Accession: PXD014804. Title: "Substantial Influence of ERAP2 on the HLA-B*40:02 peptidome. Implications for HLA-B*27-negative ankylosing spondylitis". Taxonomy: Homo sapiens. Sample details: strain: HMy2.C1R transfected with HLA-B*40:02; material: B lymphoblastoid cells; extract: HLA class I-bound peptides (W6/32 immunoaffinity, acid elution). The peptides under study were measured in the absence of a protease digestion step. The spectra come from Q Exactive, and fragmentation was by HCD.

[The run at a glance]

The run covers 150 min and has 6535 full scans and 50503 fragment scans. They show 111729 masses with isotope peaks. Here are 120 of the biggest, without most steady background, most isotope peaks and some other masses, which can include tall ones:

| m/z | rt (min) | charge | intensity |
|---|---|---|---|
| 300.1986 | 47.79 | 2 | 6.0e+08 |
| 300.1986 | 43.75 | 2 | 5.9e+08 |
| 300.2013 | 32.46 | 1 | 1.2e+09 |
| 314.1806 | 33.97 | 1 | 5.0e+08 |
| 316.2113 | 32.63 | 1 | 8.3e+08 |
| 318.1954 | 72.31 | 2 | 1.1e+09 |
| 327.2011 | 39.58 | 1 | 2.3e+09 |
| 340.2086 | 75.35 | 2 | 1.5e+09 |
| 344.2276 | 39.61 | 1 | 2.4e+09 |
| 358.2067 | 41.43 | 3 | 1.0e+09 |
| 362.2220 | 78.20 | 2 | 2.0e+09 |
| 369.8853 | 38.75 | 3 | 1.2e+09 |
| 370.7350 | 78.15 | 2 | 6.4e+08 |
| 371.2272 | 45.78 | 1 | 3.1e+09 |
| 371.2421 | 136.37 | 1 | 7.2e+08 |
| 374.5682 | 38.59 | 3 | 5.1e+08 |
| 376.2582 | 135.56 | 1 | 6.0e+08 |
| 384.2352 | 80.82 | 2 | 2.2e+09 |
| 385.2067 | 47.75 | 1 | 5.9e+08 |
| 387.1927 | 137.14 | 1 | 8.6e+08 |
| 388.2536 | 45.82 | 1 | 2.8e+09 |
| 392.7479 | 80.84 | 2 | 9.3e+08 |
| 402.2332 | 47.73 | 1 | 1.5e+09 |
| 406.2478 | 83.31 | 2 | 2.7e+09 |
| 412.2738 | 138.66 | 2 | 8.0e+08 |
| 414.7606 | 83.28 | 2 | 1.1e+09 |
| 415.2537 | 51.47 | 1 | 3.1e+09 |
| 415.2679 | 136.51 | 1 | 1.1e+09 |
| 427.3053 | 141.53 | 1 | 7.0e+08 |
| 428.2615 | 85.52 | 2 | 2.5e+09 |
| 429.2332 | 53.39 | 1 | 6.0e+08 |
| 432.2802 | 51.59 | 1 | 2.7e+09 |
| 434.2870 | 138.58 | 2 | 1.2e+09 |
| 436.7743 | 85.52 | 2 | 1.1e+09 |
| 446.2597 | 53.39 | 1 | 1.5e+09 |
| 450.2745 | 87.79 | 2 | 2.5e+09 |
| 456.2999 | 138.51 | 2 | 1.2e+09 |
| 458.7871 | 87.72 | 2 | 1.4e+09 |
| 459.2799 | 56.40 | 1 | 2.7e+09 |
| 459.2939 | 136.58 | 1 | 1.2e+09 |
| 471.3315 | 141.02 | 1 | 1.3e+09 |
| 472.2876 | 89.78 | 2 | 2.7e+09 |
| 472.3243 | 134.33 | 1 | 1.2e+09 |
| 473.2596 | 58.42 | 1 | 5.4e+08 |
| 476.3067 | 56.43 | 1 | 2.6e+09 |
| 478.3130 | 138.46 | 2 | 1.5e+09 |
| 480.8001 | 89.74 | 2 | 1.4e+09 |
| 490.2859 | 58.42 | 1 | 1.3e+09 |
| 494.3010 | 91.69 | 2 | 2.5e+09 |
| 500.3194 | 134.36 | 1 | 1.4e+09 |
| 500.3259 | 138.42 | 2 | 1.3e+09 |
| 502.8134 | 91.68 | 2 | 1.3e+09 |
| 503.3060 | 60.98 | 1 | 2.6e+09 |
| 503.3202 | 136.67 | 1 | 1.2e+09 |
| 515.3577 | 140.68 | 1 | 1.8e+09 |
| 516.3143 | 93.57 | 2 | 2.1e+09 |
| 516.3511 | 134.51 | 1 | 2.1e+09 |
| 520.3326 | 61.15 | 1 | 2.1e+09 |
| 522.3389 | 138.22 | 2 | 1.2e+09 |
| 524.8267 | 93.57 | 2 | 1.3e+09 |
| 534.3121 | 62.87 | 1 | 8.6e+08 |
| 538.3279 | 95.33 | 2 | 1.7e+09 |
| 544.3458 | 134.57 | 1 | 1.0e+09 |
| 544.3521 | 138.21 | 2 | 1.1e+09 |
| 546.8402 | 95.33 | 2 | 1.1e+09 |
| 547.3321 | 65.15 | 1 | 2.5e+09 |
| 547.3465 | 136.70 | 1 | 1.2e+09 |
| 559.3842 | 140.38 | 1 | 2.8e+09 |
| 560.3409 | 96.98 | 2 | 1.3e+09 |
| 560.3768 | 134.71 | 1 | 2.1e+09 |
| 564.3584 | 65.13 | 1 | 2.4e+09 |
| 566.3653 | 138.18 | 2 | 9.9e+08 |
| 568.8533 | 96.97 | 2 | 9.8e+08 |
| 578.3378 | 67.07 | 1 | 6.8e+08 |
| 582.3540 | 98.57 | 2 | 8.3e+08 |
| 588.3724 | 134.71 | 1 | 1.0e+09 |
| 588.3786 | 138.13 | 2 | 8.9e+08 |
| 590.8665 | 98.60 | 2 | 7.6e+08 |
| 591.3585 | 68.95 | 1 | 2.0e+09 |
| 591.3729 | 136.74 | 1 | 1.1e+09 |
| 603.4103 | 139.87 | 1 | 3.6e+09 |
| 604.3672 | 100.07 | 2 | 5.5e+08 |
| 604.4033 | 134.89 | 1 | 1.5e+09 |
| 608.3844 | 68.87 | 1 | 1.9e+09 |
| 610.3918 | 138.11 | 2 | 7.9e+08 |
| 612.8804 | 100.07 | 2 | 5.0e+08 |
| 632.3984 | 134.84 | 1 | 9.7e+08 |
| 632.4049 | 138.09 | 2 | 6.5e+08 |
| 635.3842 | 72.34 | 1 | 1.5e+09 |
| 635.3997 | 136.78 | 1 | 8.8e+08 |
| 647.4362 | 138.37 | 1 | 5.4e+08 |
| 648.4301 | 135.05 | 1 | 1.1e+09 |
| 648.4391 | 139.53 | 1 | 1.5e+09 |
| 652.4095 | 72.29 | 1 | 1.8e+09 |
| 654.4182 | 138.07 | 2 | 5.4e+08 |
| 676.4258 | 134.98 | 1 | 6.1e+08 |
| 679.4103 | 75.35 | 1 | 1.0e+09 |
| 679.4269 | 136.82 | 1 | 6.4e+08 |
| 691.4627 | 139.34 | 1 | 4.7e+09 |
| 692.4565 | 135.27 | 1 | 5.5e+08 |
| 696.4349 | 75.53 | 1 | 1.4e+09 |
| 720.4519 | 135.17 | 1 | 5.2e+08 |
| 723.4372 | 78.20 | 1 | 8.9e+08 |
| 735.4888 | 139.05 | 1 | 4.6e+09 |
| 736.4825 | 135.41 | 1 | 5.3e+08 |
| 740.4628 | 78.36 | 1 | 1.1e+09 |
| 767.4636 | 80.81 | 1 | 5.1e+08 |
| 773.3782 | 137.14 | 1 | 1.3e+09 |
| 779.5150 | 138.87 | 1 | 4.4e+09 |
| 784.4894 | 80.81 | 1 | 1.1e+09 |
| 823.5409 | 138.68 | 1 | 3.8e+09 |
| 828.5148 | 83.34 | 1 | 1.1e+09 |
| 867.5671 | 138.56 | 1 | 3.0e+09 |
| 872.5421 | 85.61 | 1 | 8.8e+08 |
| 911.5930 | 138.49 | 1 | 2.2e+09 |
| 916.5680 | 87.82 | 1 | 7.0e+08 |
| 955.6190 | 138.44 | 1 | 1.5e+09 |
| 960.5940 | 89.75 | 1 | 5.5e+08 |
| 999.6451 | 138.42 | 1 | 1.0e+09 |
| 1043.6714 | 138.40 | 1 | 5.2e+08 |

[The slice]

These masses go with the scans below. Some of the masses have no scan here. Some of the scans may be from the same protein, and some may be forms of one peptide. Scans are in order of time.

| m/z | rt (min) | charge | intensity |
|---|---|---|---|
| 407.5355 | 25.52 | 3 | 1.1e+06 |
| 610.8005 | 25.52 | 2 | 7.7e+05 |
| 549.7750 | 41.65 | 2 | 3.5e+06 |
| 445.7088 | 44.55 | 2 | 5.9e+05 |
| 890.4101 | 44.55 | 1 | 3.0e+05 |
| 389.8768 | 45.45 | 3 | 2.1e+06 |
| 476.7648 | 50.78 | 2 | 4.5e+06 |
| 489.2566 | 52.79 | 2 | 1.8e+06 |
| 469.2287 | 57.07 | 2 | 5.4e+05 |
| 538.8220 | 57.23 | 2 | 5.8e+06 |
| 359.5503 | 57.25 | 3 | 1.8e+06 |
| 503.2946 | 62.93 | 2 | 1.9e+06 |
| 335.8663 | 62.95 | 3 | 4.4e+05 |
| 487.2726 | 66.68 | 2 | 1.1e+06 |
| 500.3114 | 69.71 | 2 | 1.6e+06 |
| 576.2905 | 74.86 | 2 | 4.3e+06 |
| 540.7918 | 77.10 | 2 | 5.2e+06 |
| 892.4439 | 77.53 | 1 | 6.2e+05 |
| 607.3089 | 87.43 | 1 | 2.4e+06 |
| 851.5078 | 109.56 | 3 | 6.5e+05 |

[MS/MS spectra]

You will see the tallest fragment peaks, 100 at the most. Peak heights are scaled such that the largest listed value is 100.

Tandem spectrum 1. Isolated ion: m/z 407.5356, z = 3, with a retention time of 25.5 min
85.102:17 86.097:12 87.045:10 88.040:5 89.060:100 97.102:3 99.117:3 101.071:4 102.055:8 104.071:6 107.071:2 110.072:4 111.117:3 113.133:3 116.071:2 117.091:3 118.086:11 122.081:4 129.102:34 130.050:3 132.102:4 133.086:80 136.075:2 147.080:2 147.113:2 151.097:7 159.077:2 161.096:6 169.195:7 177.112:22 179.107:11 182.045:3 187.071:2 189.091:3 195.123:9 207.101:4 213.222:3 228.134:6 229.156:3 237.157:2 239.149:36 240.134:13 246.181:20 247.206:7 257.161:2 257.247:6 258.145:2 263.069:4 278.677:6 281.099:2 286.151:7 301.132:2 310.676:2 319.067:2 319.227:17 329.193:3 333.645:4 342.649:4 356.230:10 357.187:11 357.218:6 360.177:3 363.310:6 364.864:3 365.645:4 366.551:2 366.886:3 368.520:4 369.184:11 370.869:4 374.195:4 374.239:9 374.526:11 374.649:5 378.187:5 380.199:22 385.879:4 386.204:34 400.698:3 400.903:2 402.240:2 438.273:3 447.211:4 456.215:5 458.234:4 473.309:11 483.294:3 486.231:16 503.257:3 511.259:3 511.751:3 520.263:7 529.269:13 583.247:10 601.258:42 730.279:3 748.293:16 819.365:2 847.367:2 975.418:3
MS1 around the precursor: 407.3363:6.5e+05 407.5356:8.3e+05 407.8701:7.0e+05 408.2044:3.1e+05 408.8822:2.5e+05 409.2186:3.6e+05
Identified fragments:
88.040: Imm-D
101.071: Imm-Q
102.055: Imm-E
118.086: y(1)
229.156: y(2)-17
237.157: y(4)(2+)
246.181: y(2)
278.677: y(5)-64(2+)
286.151: b(2)
301.132: b(5)(2+)
310.676: y(5)(2+)
329.193: a(3)
356.230: y(3)-18
357.187: b(3)
365.645: b(6)-18(2+)
374.239: y(3)
374.649: b(6)(2+)
386.204: parent-64(3+)
458.234: a(4)
473.309: y(4)
486.231: b(4)
583.247: b(5)-18
601.258: b(5)
730.279: b(6)-18
748.293: b(6)
819.365: a(7)
847.367: b(7)
975.418: b(8)
Shortlist:
#1 REAEDM[+15.9949]VQKV (very high)

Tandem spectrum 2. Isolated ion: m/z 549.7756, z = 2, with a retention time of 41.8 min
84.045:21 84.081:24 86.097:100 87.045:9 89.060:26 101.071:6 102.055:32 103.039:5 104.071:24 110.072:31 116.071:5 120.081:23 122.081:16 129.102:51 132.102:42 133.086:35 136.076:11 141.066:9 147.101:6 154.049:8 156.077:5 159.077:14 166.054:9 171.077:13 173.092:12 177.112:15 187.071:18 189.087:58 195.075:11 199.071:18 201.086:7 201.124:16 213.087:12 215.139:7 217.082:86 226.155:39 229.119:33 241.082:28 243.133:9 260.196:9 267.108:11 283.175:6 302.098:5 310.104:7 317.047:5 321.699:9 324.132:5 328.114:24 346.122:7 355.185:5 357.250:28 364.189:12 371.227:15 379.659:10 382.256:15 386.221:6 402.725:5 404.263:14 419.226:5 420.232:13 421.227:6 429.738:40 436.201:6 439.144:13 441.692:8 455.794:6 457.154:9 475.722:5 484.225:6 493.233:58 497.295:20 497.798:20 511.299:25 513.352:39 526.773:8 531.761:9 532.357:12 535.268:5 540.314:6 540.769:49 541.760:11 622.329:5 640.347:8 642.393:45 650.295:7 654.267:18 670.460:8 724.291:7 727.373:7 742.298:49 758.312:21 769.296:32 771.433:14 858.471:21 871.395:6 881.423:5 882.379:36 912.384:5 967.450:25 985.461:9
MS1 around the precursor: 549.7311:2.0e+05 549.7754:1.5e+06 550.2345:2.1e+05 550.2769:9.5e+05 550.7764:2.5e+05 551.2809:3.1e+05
Identified fragments:
84.045: a(1)
84.081: Imm-K-17
86.097: Imm-L/I
101.071: Imm-Q
102.055: Imm-E
132.102: y(1)
213.087: a(2)
241.082: b(2)
260.196: y(2)
310.104: b(3)-18
321.699: y(5)(2+)
328.114: b(3)
346.122: int ESE
357.250: y(3)
382.256: int RPK
386.221: y(6)(2+)
421.227: y(7)-17(2+)
429.738: y(7)(2+)
439.144: b(4)-18
457.154: b(4)
484.225: b(8)(2+)
511.299: int ERPK
513.352: y(4)
540.769: parent-18(2+)
642.393: y(5)
724.291: b(6)-18
742.298: b(6)
771.433: y(6)
858.471: y(7)
967.450: b(8)
Shortlist:
#1 [-17.0265]-QESEERPKL (very high)

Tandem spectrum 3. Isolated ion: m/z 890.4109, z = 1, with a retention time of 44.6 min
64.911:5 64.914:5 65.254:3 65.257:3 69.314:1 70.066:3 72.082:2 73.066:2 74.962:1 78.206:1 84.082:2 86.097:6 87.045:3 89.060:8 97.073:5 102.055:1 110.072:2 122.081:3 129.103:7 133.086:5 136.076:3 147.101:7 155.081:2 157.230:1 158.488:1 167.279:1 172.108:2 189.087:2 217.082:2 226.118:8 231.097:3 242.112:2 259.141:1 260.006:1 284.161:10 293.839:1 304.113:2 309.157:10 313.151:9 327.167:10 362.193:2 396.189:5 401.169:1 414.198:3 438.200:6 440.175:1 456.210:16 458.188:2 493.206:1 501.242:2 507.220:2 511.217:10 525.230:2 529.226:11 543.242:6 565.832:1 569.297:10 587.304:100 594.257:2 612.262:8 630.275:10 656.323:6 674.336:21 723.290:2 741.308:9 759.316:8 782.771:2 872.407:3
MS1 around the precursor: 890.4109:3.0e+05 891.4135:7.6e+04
Identified fragments:
70.066: Imm-P
86.097: Imm-L/I
102.055: Imm-E
155.081: int PG
189.087: a(2)
217.082: b(2)
226.118: int PGA
231.097: int TE
242.112: int SPG
304.113: b(3)
313.151: int SPGA
327.167: int PGAT
362.193: y(3)
401.169: b(4)
440.175: b(5)-18
456.210: int PGATE
458.188: b(5)
511.217: b(6)-18
529.226: b(6)
569.297: y(6)-18
587.304: y(6)
612.262: b(7)-18
630.275: b(7)
656.323: y(7)-18
674.336: y(7)
741.308: b(8)-18
759.316: b(8)
872.407: parent-18
Shortlist:
#1 SESPGATEL (very high)

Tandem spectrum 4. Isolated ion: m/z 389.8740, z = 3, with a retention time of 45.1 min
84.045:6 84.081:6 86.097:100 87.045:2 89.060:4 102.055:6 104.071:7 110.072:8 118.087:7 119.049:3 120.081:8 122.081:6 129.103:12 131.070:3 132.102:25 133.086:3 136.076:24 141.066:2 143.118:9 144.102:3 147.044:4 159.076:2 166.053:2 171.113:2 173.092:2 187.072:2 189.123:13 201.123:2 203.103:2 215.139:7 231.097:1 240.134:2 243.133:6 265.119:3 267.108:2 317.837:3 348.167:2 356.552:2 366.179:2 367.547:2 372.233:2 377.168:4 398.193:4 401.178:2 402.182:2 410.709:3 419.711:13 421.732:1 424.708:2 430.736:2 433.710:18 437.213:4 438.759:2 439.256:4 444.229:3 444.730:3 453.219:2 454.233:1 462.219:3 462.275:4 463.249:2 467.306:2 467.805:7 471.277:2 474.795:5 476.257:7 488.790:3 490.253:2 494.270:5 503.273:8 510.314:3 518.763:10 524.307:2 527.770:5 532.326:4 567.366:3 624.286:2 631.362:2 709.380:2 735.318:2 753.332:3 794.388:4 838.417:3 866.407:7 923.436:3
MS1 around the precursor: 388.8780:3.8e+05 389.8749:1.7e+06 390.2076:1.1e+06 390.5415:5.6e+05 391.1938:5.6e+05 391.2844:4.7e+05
Identified fragments:
84.045: Imm-E-18
86.097: Imm-L/I
102.055: Imm-E
110.072: Imm-H
132.102: y(1)
171.113: y(2)-18
189.123: y(2)
215.139: a(2)
243.133: b(2)
398.193: b(7)(2+)
424.708: b(8)-18(2+)
433.710: b(8)(2+)
463.249: y(9)(2+)
490.253: b(9)(2+)
518.763: b(10)(2+)
527.770: y(10)(2+)
838.417: a(8)
866.407: b(8)
Shortlist:
#1 IEDSHRGAIGL (very high)

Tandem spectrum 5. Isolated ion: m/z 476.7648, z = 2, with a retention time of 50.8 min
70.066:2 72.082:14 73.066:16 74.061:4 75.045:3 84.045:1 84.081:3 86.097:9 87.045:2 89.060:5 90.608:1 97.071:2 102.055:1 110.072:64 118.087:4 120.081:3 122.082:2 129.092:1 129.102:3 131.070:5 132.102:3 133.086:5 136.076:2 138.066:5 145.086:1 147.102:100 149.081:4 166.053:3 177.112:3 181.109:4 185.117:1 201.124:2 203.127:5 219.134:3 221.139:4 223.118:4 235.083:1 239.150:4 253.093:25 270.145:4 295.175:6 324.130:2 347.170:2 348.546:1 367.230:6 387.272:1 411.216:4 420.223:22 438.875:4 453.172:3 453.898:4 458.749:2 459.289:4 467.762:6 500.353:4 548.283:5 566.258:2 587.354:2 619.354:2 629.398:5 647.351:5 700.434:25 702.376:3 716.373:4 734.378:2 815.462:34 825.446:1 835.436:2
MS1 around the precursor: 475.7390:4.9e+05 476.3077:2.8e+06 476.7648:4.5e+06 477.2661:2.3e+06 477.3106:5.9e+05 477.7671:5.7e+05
Identified fragments:
72.082: Imm-V
84.045: Imm-E-18
86.097: Imm-L/I
102.055: Imm-E
110.072: Imm-H
132.102: y(1)
235.083: b(2)-18
253.093: b(2)
324.130: b(3)
387.272: y(3)
411.216: b(7)(2+)
453.172: b(4)
467.762: parent-18(2+)
500.353: y(4)
566.258: b(5)
629.398: y(5)
700.434: y(6)
815.462: y(7)
Shortlist:
#1 HDAEIVRL (very high)

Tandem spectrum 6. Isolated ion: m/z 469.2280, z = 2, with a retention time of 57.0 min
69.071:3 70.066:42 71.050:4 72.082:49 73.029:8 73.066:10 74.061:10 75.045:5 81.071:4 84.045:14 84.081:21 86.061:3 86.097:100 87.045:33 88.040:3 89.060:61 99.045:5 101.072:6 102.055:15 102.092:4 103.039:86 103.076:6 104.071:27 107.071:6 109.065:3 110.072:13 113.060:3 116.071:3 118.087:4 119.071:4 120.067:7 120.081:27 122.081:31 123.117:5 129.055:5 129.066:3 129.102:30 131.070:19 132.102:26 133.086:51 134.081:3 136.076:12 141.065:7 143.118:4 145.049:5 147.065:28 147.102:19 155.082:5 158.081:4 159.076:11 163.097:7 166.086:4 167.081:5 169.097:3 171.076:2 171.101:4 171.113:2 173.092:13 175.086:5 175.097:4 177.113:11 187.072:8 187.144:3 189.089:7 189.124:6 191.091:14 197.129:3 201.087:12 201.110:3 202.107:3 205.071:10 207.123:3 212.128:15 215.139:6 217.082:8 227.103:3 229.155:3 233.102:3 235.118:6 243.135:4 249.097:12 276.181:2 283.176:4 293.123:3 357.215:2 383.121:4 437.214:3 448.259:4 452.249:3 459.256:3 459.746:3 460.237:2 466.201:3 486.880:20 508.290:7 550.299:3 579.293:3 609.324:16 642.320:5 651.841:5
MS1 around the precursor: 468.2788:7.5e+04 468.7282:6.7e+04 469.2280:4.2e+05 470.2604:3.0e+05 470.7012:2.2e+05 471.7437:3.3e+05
Identified fragments: none
Shortlist: not identified

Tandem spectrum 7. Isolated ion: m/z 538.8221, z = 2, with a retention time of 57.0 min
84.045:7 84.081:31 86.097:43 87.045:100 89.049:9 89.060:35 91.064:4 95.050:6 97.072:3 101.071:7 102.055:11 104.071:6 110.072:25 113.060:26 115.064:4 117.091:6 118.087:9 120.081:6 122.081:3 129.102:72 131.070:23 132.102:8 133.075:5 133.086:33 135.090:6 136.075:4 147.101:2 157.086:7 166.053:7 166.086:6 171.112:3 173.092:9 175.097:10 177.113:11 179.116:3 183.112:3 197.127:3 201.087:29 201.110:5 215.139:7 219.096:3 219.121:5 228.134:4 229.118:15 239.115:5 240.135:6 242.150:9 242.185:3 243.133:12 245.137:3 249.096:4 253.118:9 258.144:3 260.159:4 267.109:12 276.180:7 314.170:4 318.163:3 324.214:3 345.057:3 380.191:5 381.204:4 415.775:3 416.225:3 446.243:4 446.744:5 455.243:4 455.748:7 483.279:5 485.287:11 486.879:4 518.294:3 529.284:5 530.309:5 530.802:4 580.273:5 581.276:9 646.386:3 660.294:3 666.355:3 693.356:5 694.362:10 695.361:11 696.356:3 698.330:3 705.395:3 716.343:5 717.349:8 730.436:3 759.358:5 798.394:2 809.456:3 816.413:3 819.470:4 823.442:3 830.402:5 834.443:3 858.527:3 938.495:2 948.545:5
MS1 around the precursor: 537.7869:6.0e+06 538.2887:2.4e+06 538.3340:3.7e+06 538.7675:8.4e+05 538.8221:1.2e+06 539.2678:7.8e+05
Identified fragments:
84.045: Imm-E-18
84.081: Imm-K-17
86.097: Imm-L/I
102.055: Imm-E
120.081: Imm-F
201.087: y(2)-18
219.096: y(2)
240.135: b(2)-18
258.144: b(2)
318.163: y(3)
485.287: b(8)-18(2+)
518.294: b(4)
530.309: parent-17(2+)
646.386: b(5)
858.527: b(7)
948.545: y(8)
Shortlist:
#1 KEFIKIVEA (high)

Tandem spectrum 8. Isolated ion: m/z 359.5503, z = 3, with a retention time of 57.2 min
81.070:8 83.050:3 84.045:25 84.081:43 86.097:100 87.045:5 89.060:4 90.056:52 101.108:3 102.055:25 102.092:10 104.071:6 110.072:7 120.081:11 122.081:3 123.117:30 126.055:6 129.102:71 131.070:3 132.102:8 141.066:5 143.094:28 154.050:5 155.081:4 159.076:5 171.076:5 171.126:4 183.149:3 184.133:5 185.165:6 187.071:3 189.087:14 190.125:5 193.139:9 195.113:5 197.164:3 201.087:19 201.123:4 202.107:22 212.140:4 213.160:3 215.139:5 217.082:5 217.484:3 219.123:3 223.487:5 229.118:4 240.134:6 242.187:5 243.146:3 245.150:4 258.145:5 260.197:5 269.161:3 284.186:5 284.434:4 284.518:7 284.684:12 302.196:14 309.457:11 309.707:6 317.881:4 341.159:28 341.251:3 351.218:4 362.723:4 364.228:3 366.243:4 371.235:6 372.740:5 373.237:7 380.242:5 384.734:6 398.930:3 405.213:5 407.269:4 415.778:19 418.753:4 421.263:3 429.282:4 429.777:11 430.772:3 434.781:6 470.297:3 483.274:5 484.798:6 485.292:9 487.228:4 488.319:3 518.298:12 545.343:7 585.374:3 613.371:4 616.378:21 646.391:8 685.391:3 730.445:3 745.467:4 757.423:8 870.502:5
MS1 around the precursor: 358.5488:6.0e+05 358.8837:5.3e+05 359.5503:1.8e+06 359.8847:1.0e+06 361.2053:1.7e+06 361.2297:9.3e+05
Same neutral mass as scan 7, at another charge and at about the same time. The peaks in common include that scan's b(2), b(4) and b(5).
Identified fragments:
84.045: Imm-E-18
84.081: Imm-K-17
86.097: Imm-L/I
90.056: y(1)
101.108: a(1)
102.055: Imm-E
120.081: Imm-F
201.087: y(2)-18
240.134: b(2)-18
258.145: b(2)
371.235: b(6)-18(2+)
380.242: b(6)(2+)
405.213: b(3)
421.263: b(7)-17(2+)
429.777: b(7)(2+)
470.297: int KIVE
485.292: b(8)-18(2+)
518.298: b(4)
646.391: b(5)
Shortlist:
#1 KEFIKIVEA (very high)

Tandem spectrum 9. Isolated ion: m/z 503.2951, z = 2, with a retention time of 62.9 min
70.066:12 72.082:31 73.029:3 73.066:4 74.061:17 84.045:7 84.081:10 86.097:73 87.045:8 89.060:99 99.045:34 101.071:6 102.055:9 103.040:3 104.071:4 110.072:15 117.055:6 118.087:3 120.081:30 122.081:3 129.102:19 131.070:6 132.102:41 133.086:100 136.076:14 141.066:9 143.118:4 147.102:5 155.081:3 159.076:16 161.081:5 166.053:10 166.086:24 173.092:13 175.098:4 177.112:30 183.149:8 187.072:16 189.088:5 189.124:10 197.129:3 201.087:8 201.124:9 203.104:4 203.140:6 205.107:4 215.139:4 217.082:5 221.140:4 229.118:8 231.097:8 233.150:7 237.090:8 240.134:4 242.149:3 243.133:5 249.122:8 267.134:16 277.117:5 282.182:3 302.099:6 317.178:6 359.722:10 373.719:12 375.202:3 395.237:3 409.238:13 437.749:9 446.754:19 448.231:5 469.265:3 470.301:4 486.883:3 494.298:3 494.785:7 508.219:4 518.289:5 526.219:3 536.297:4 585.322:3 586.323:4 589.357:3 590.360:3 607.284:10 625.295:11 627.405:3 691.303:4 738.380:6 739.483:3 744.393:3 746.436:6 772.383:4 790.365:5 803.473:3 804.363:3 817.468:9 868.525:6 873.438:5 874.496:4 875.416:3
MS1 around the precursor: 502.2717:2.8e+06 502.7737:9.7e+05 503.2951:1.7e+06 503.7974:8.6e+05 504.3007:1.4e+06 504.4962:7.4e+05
Identified fragments:
70.066: Imm-P
84.045: Imm-E-18
86.097: Imm-L/I
102.055: Imm-E
110.072: Imm-H
132.102: y(1)
189.124: y(2)
242.149: y(3)-18
282.182: int PLA
317.178: b(5)(2+)
373.719: b(6)(2+)
409.238: b(7)(2+)
437.749: b(8)(2+)
470.301: y(5)
494.298: parent-18(2+)
494.785: parent-17(2+)
518.289: b(4)-18
536.297: b(4)
739.483: y(7)
746.436: b(6)
817.468: b(7)
868.525: y(8)
874.496: b(8)
Shortlist:
#1 HERIPLAGL (very high)

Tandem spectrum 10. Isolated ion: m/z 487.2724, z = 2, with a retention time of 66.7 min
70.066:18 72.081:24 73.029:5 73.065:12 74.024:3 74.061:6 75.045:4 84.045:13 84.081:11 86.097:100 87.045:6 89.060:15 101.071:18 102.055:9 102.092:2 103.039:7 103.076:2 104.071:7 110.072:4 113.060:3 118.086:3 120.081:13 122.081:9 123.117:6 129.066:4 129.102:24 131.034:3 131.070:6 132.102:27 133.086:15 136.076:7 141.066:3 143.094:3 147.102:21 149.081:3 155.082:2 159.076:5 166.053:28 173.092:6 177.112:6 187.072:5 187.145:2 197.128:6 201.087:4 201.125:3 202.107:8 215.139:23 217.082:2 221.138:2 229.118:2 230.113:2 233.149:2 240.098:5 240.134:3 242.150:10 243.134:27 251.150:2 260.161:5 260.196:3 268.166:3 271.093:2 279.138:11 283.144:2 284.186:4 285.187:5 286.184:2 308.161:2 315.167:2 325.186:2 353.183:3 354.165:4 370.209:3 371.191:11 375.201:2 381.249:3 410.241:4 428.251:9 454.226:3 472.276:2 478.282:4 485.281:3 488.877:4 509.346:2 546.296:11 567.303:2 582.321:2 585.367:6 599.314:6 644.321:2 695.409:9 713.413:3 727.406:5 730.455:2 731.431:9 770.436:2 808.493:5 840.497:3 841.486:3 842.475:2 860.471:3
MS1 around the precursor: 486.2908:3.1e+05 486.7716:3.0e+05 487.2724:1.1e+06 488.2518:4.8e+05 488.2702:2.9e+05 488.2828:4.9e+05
Identified fragments:
70.066: Imm-P
84.045: Imm-E-18
84.081: Imm-K-17
86.097: Imm-L/I
102.055: Imm-E
159.076: a(2)
166.053: y(1)
187.072: b(2)
215.139: y(2)-64
268.166: int LPG
279.138: y(2)
315.167: b(3)
381.249: int LPGL
410.241: b(4)-18
428.251: b(4)
546.296: y(5)
582.321: b(6)
695.409: b(7)
808.493: b(8)
Shortlist:
#1 GEKLPGLLM[+15.9949] (very high)

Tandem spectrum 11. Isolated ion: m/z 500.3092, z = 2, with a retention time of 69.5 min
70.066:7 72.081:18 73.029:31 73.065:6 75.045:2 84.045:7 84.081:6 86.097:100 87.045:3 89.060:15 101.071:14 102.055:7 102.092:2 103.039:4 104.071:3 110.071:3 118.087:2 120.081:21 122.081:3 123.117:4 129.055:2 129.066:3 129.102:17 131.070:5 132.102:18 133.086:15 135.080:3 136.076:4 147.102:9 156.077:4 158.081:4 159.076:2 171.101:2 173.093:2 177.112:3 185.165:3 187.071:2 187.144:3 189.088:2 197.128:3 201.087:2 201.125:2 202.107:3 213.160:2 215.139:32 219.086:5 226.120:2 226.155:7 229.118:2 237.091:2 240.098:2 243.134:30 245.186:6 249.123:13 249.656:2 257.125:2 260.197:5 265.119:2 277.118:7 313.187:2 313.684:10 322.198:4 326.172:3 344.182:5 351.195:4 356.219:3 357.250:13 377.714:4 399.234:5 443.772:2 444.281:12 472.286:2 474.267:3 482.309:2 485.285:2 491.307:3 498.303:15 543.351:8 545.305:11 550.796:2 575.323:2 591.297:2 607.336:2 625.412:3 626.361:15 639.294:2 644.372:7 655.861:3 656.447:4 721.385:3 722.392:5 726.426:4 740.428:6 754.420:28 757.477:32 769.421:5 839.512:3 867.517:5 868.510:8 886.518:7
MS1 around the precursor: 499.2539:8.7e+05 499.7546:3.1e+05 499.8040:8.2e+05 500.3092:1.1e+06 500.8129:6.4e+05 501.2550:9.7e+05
Identified fragments:
70.066: Imm-P
72.081: Imm-V
84.045: Imm-E-18
84.081: Imm-K-17
86.097: Imm-L/I
102.055: Imm-E
132.102: y(1)
185.165: int LV-28
213.160: int LV
215.139: a(2)
226.155: int PK
243.134: b(2)
260.197: y(2)
313.187: int SPK
326.172: b(3)-18
344.182: b(3)
357.250: y(3)
443.772: y(8)(2+)
444.281: y(4)
491.307: parent-18(2+)
543.351: y(5)
740.428: b(7)
757.477: y(7)
868.510: b(8)
886.518: y(8)
Shortlist:
#1 LETLVSPKL (very high)

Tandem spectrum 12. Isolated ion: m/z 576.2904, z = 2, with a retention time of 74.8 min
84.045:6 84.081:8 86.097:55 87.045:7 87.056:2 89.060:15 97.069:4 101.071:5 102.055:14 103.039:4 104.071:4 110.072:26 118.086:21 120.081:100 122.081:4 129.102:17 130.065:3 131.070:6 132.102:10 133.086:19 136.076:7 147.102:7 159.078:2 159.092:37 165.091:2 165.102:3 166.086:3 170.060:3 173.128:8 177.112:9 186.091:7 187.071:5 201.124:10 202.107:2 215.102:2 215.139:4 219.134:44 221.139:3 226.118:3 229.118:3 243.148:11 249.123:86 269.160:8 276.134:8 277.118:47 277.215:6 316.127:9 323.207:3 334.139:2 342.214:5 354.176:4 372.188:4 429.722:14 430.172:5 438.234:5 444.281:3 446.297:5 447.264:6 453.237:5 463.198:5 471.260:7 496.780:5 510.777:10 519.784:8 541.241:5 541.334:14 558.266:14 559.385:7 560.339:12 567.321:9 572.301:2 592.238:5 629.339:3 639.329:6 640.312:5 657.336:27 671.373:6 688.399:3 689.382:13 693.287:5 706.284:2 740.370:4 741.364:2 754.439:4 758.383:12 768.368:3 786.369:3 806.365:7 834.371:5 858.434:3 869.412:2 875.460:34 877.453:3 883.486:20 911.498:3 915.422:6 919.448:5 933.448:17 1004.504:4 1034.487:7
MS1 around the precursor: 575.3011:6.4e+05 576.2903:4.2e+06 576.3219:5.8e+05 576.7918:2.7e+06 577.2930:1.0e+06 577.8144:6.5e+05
Identified fragments:
84.045: Imm-E-18
84.081: Imm-K-17
87.056: Imm-N
102.055: Imm-E
118.086: y(1)
120.081: Imm-F
159.092: Imm-W
201.124: y(2)-18
215.139: y(4)-17(2+)
219.134: y(2)
249.123: a(2)
277.118: b(2)
316.127: int EW
342.214: int NKV
354.176: int ENK-18
372.188: int ENK
429.722: y(7)-17(2+)
430.172: int WEN
438.234: y(7)(2+)
446.297: y(4)
463.198: b(3)
558.266: int WENK
560.339: y(5)
592.238: b(4)
671.373: y(6)-18
689.382: y(6)
706.284: b(5)
834.371: b(6)
858.434: y(7)-17
875.460: y(7)
933.448: b(7)
1004.504: y(8)
1034.487: b(8)
Shortlist:
#1 FEWENKVTV (very high)

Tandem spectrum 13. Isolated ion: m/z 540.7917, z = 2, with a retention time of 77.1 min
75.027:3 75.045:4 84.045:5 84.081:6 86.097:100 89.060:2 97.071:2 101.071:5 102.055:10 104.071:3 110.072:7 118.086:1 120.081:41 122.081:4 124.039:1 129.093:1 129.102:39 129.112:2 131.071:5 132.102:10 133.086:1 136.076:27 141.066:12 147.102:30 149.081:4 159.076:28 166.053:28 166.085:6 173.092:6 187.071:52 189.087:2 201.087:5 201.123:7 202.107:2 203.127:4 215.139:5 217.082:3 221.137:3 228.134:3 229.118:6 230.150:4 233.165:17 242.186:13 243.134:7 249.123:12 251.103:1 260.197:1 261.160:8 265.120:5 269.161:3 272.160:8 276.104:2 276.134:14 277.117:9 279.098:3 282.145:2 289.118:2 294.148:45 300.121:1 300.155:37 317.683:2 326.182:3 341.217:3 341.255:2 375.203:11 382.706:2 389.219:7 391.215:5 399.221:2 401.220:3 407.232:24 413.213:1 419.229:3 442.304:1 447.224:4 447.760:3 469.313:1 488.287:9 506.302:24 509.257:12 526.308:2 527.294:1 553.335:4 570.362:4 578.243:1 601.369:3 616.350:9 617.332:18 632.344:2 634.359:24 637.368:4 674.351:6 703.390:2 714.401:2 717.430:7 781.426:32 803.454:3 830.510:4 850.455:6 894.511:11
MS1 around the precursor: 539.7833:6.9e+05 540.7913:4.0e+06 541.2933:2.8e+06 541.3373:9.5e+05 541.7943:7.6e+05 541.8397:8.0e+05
Identified fragments:
84.045: Imm-E-18
84.081: Imm-K-17
86.097: Imm-L/I
101.071: Imm-Q
102.055: Imm-E
120.081: Imm-F
159.076: a(2)
166.053: y(1)
187.071: b(2)
215.139: int EL-28
228.134: int QV
230.150: y(2)-64
233.165: int LF-28
242.186: int LK
243.134: int EL
261.160: int LF
272.160: a(3)
276.134: int FQ
282.145: b(3)-18
294.148: y(2)
300.155: b(3)
317.683: y(5)(2+)
341.217: int QVL
341.255: int VLK
375.203: int FQV
382.706: y(6)-17(2+)
389.219: y(3)-18
391.215: y(6)(2+)
407.232: y(3)
419.229: a(4)
442.304: y(4)-64
447.224: b(4)
447.760: y(7)(2+)
469.313: int QVLK
488.287: y(4)-18
506.302: y(4)
570.362: y(5)-64
617.332: y(5)-17
634.359: y(5)
674.351: b(6)
717.430: y(6)-64
781.426: y(6)
830.510: y(7)-64
894.511: y(7)
Shortlist:
#1 GELFQVLKM[+15.9949] (very high)

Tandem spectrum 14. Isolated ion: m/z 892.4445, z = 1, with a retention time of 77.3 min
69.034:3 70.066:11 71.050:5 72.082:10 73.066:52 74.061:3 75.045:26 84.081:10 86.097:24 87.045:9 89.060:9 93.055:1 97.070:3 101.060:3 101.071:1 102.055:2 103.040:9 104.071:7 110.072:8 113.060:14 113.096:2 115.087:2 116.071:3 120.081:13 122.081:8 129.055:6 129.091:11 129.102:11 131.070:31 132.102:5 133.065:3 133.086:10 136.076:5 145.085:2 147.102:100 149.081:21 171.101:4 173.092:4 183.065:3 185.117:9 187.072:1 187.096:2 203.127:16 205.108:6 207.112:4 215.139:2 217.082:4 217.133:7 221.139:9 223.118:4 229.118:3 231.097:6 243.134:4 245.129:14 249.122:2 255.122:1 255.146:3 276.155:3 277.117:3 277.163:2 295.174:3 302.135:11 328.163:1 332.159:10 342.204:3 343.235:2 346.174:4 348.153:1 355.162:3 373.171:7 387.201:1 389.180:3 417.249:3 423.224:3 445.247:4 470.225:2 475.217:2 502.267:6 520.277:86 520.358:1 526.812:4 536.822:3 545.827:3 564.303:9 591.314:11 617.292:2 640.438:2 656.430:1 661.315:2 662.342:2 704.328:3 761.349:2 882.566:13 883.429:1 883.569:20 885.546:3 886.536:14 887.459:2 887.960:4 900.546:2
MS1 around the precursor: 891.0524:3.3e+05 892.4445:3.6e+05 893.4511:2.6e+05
Identified fragments:
74.061: a(1)
84.081: Imm-K-17
86.097: Imm-L/I
102.055: Imm-E
132.102: y(1)
231.097: b(2)
302.135: b(3)
355.162: b(4)-18
373.171: b(4)
502.267: y(4)-18
520.277: y(4)
591.314: y(5)
662.342: y(6)
761.349: b(7)
Shortlist:
#1 TEAAMEKL (high)

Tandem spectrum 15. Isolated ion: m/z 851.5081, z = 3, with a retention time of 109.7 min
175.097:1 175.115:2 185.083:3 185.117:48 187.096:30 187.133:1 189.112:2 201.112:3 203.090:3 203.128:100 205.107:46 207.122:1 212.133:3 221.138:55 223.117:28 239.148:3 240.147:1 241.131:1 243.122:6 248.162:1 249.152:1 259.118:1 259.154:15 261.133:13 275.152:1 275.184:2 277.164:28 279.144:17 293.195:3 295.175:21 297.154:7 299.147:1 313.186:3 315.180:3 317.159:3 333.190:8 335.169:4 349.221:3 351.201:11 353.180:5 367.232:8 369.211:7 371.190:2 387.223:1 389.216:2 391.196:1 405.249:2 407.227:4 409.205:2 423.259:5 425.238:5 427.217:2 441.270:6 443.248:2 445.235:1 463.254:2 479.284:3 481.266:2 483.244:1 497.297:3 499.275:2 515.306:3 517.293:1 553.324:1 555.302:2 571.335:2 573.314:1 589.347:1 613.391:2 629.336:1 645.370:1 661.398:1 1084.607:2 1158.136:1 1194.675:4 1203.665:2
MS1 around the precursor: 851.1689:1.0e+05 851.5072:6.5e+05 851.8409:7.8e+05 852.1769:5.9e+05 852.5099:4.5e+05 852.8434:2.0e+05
Identified fragments: none
Shortlist: unknown

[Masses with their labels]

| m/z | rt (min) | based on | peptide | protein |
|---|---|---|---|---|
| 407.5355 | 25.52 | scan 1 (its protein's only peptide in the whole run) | REAEDM[+15.9949]VQKV | MAD1L1 (rests on one peptide) |
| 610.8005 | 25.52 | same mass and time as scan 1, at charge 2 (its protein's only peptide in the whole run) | REAEDM[+15.9949]VQKV | MAD1L1 (rests on one peptide) |
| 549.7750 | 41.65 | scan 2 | [-17.0265]-QESEERPKL | HSPA4 |
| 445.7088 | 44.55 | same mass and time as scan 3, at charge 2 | SESPGATEL | MIS18BP1 |
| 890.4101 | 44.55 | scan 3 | SESPGATEL | MIS18BP1 |
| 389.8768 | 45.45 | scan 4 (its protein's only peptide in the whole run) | IEDSHRGAIGL | TMEM179B (rests on one peptide) |
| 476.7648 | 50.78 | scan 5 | HDAEIVRL | PRC1 |
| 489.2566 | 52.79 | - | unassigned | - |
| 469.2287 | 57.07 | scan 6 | unassigned | - |
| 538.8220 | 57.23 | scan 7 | KEFIKIVEA | CAPZA2 |
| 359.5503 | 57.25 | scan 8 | KEFIKIVEA | CAPZA2 |
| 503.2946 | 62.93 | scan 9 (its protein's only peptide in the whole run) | HERIPLAGL | RAP1GAP2 (rests on one peptide) |
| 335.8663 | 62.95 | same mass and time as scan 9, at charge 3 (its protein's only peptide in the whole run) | HERIPLAGL | RAP1GAP2 (rests on one peptide) |
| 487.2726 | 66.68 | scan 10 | GEKLPGLLM[+15.9949] | COPB1 |
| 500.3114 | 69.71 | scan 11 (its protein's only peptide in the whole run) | LETLVSPKL | ELK4 (rests on one peptide) |
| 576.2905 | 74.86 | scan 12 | FEWENKVTV | COPB1 |
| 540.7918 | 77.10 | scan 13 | GELFQVLKM[+15.9949] | PPP3R1 (or a close relative) |
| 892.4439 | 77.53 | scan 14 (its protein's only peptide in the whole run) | TEAAMEKL | RIC3 (rests on one peptide) |
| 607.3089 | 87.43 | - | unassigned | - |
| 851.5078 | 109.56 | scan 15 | unassigned | - |

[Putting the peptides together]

- Scans 10 and 12: 2 peptides of Coatomer subunit beta (COPB1, P53618). These scans cover residues 52-60 and 847-855 of its 953 residues.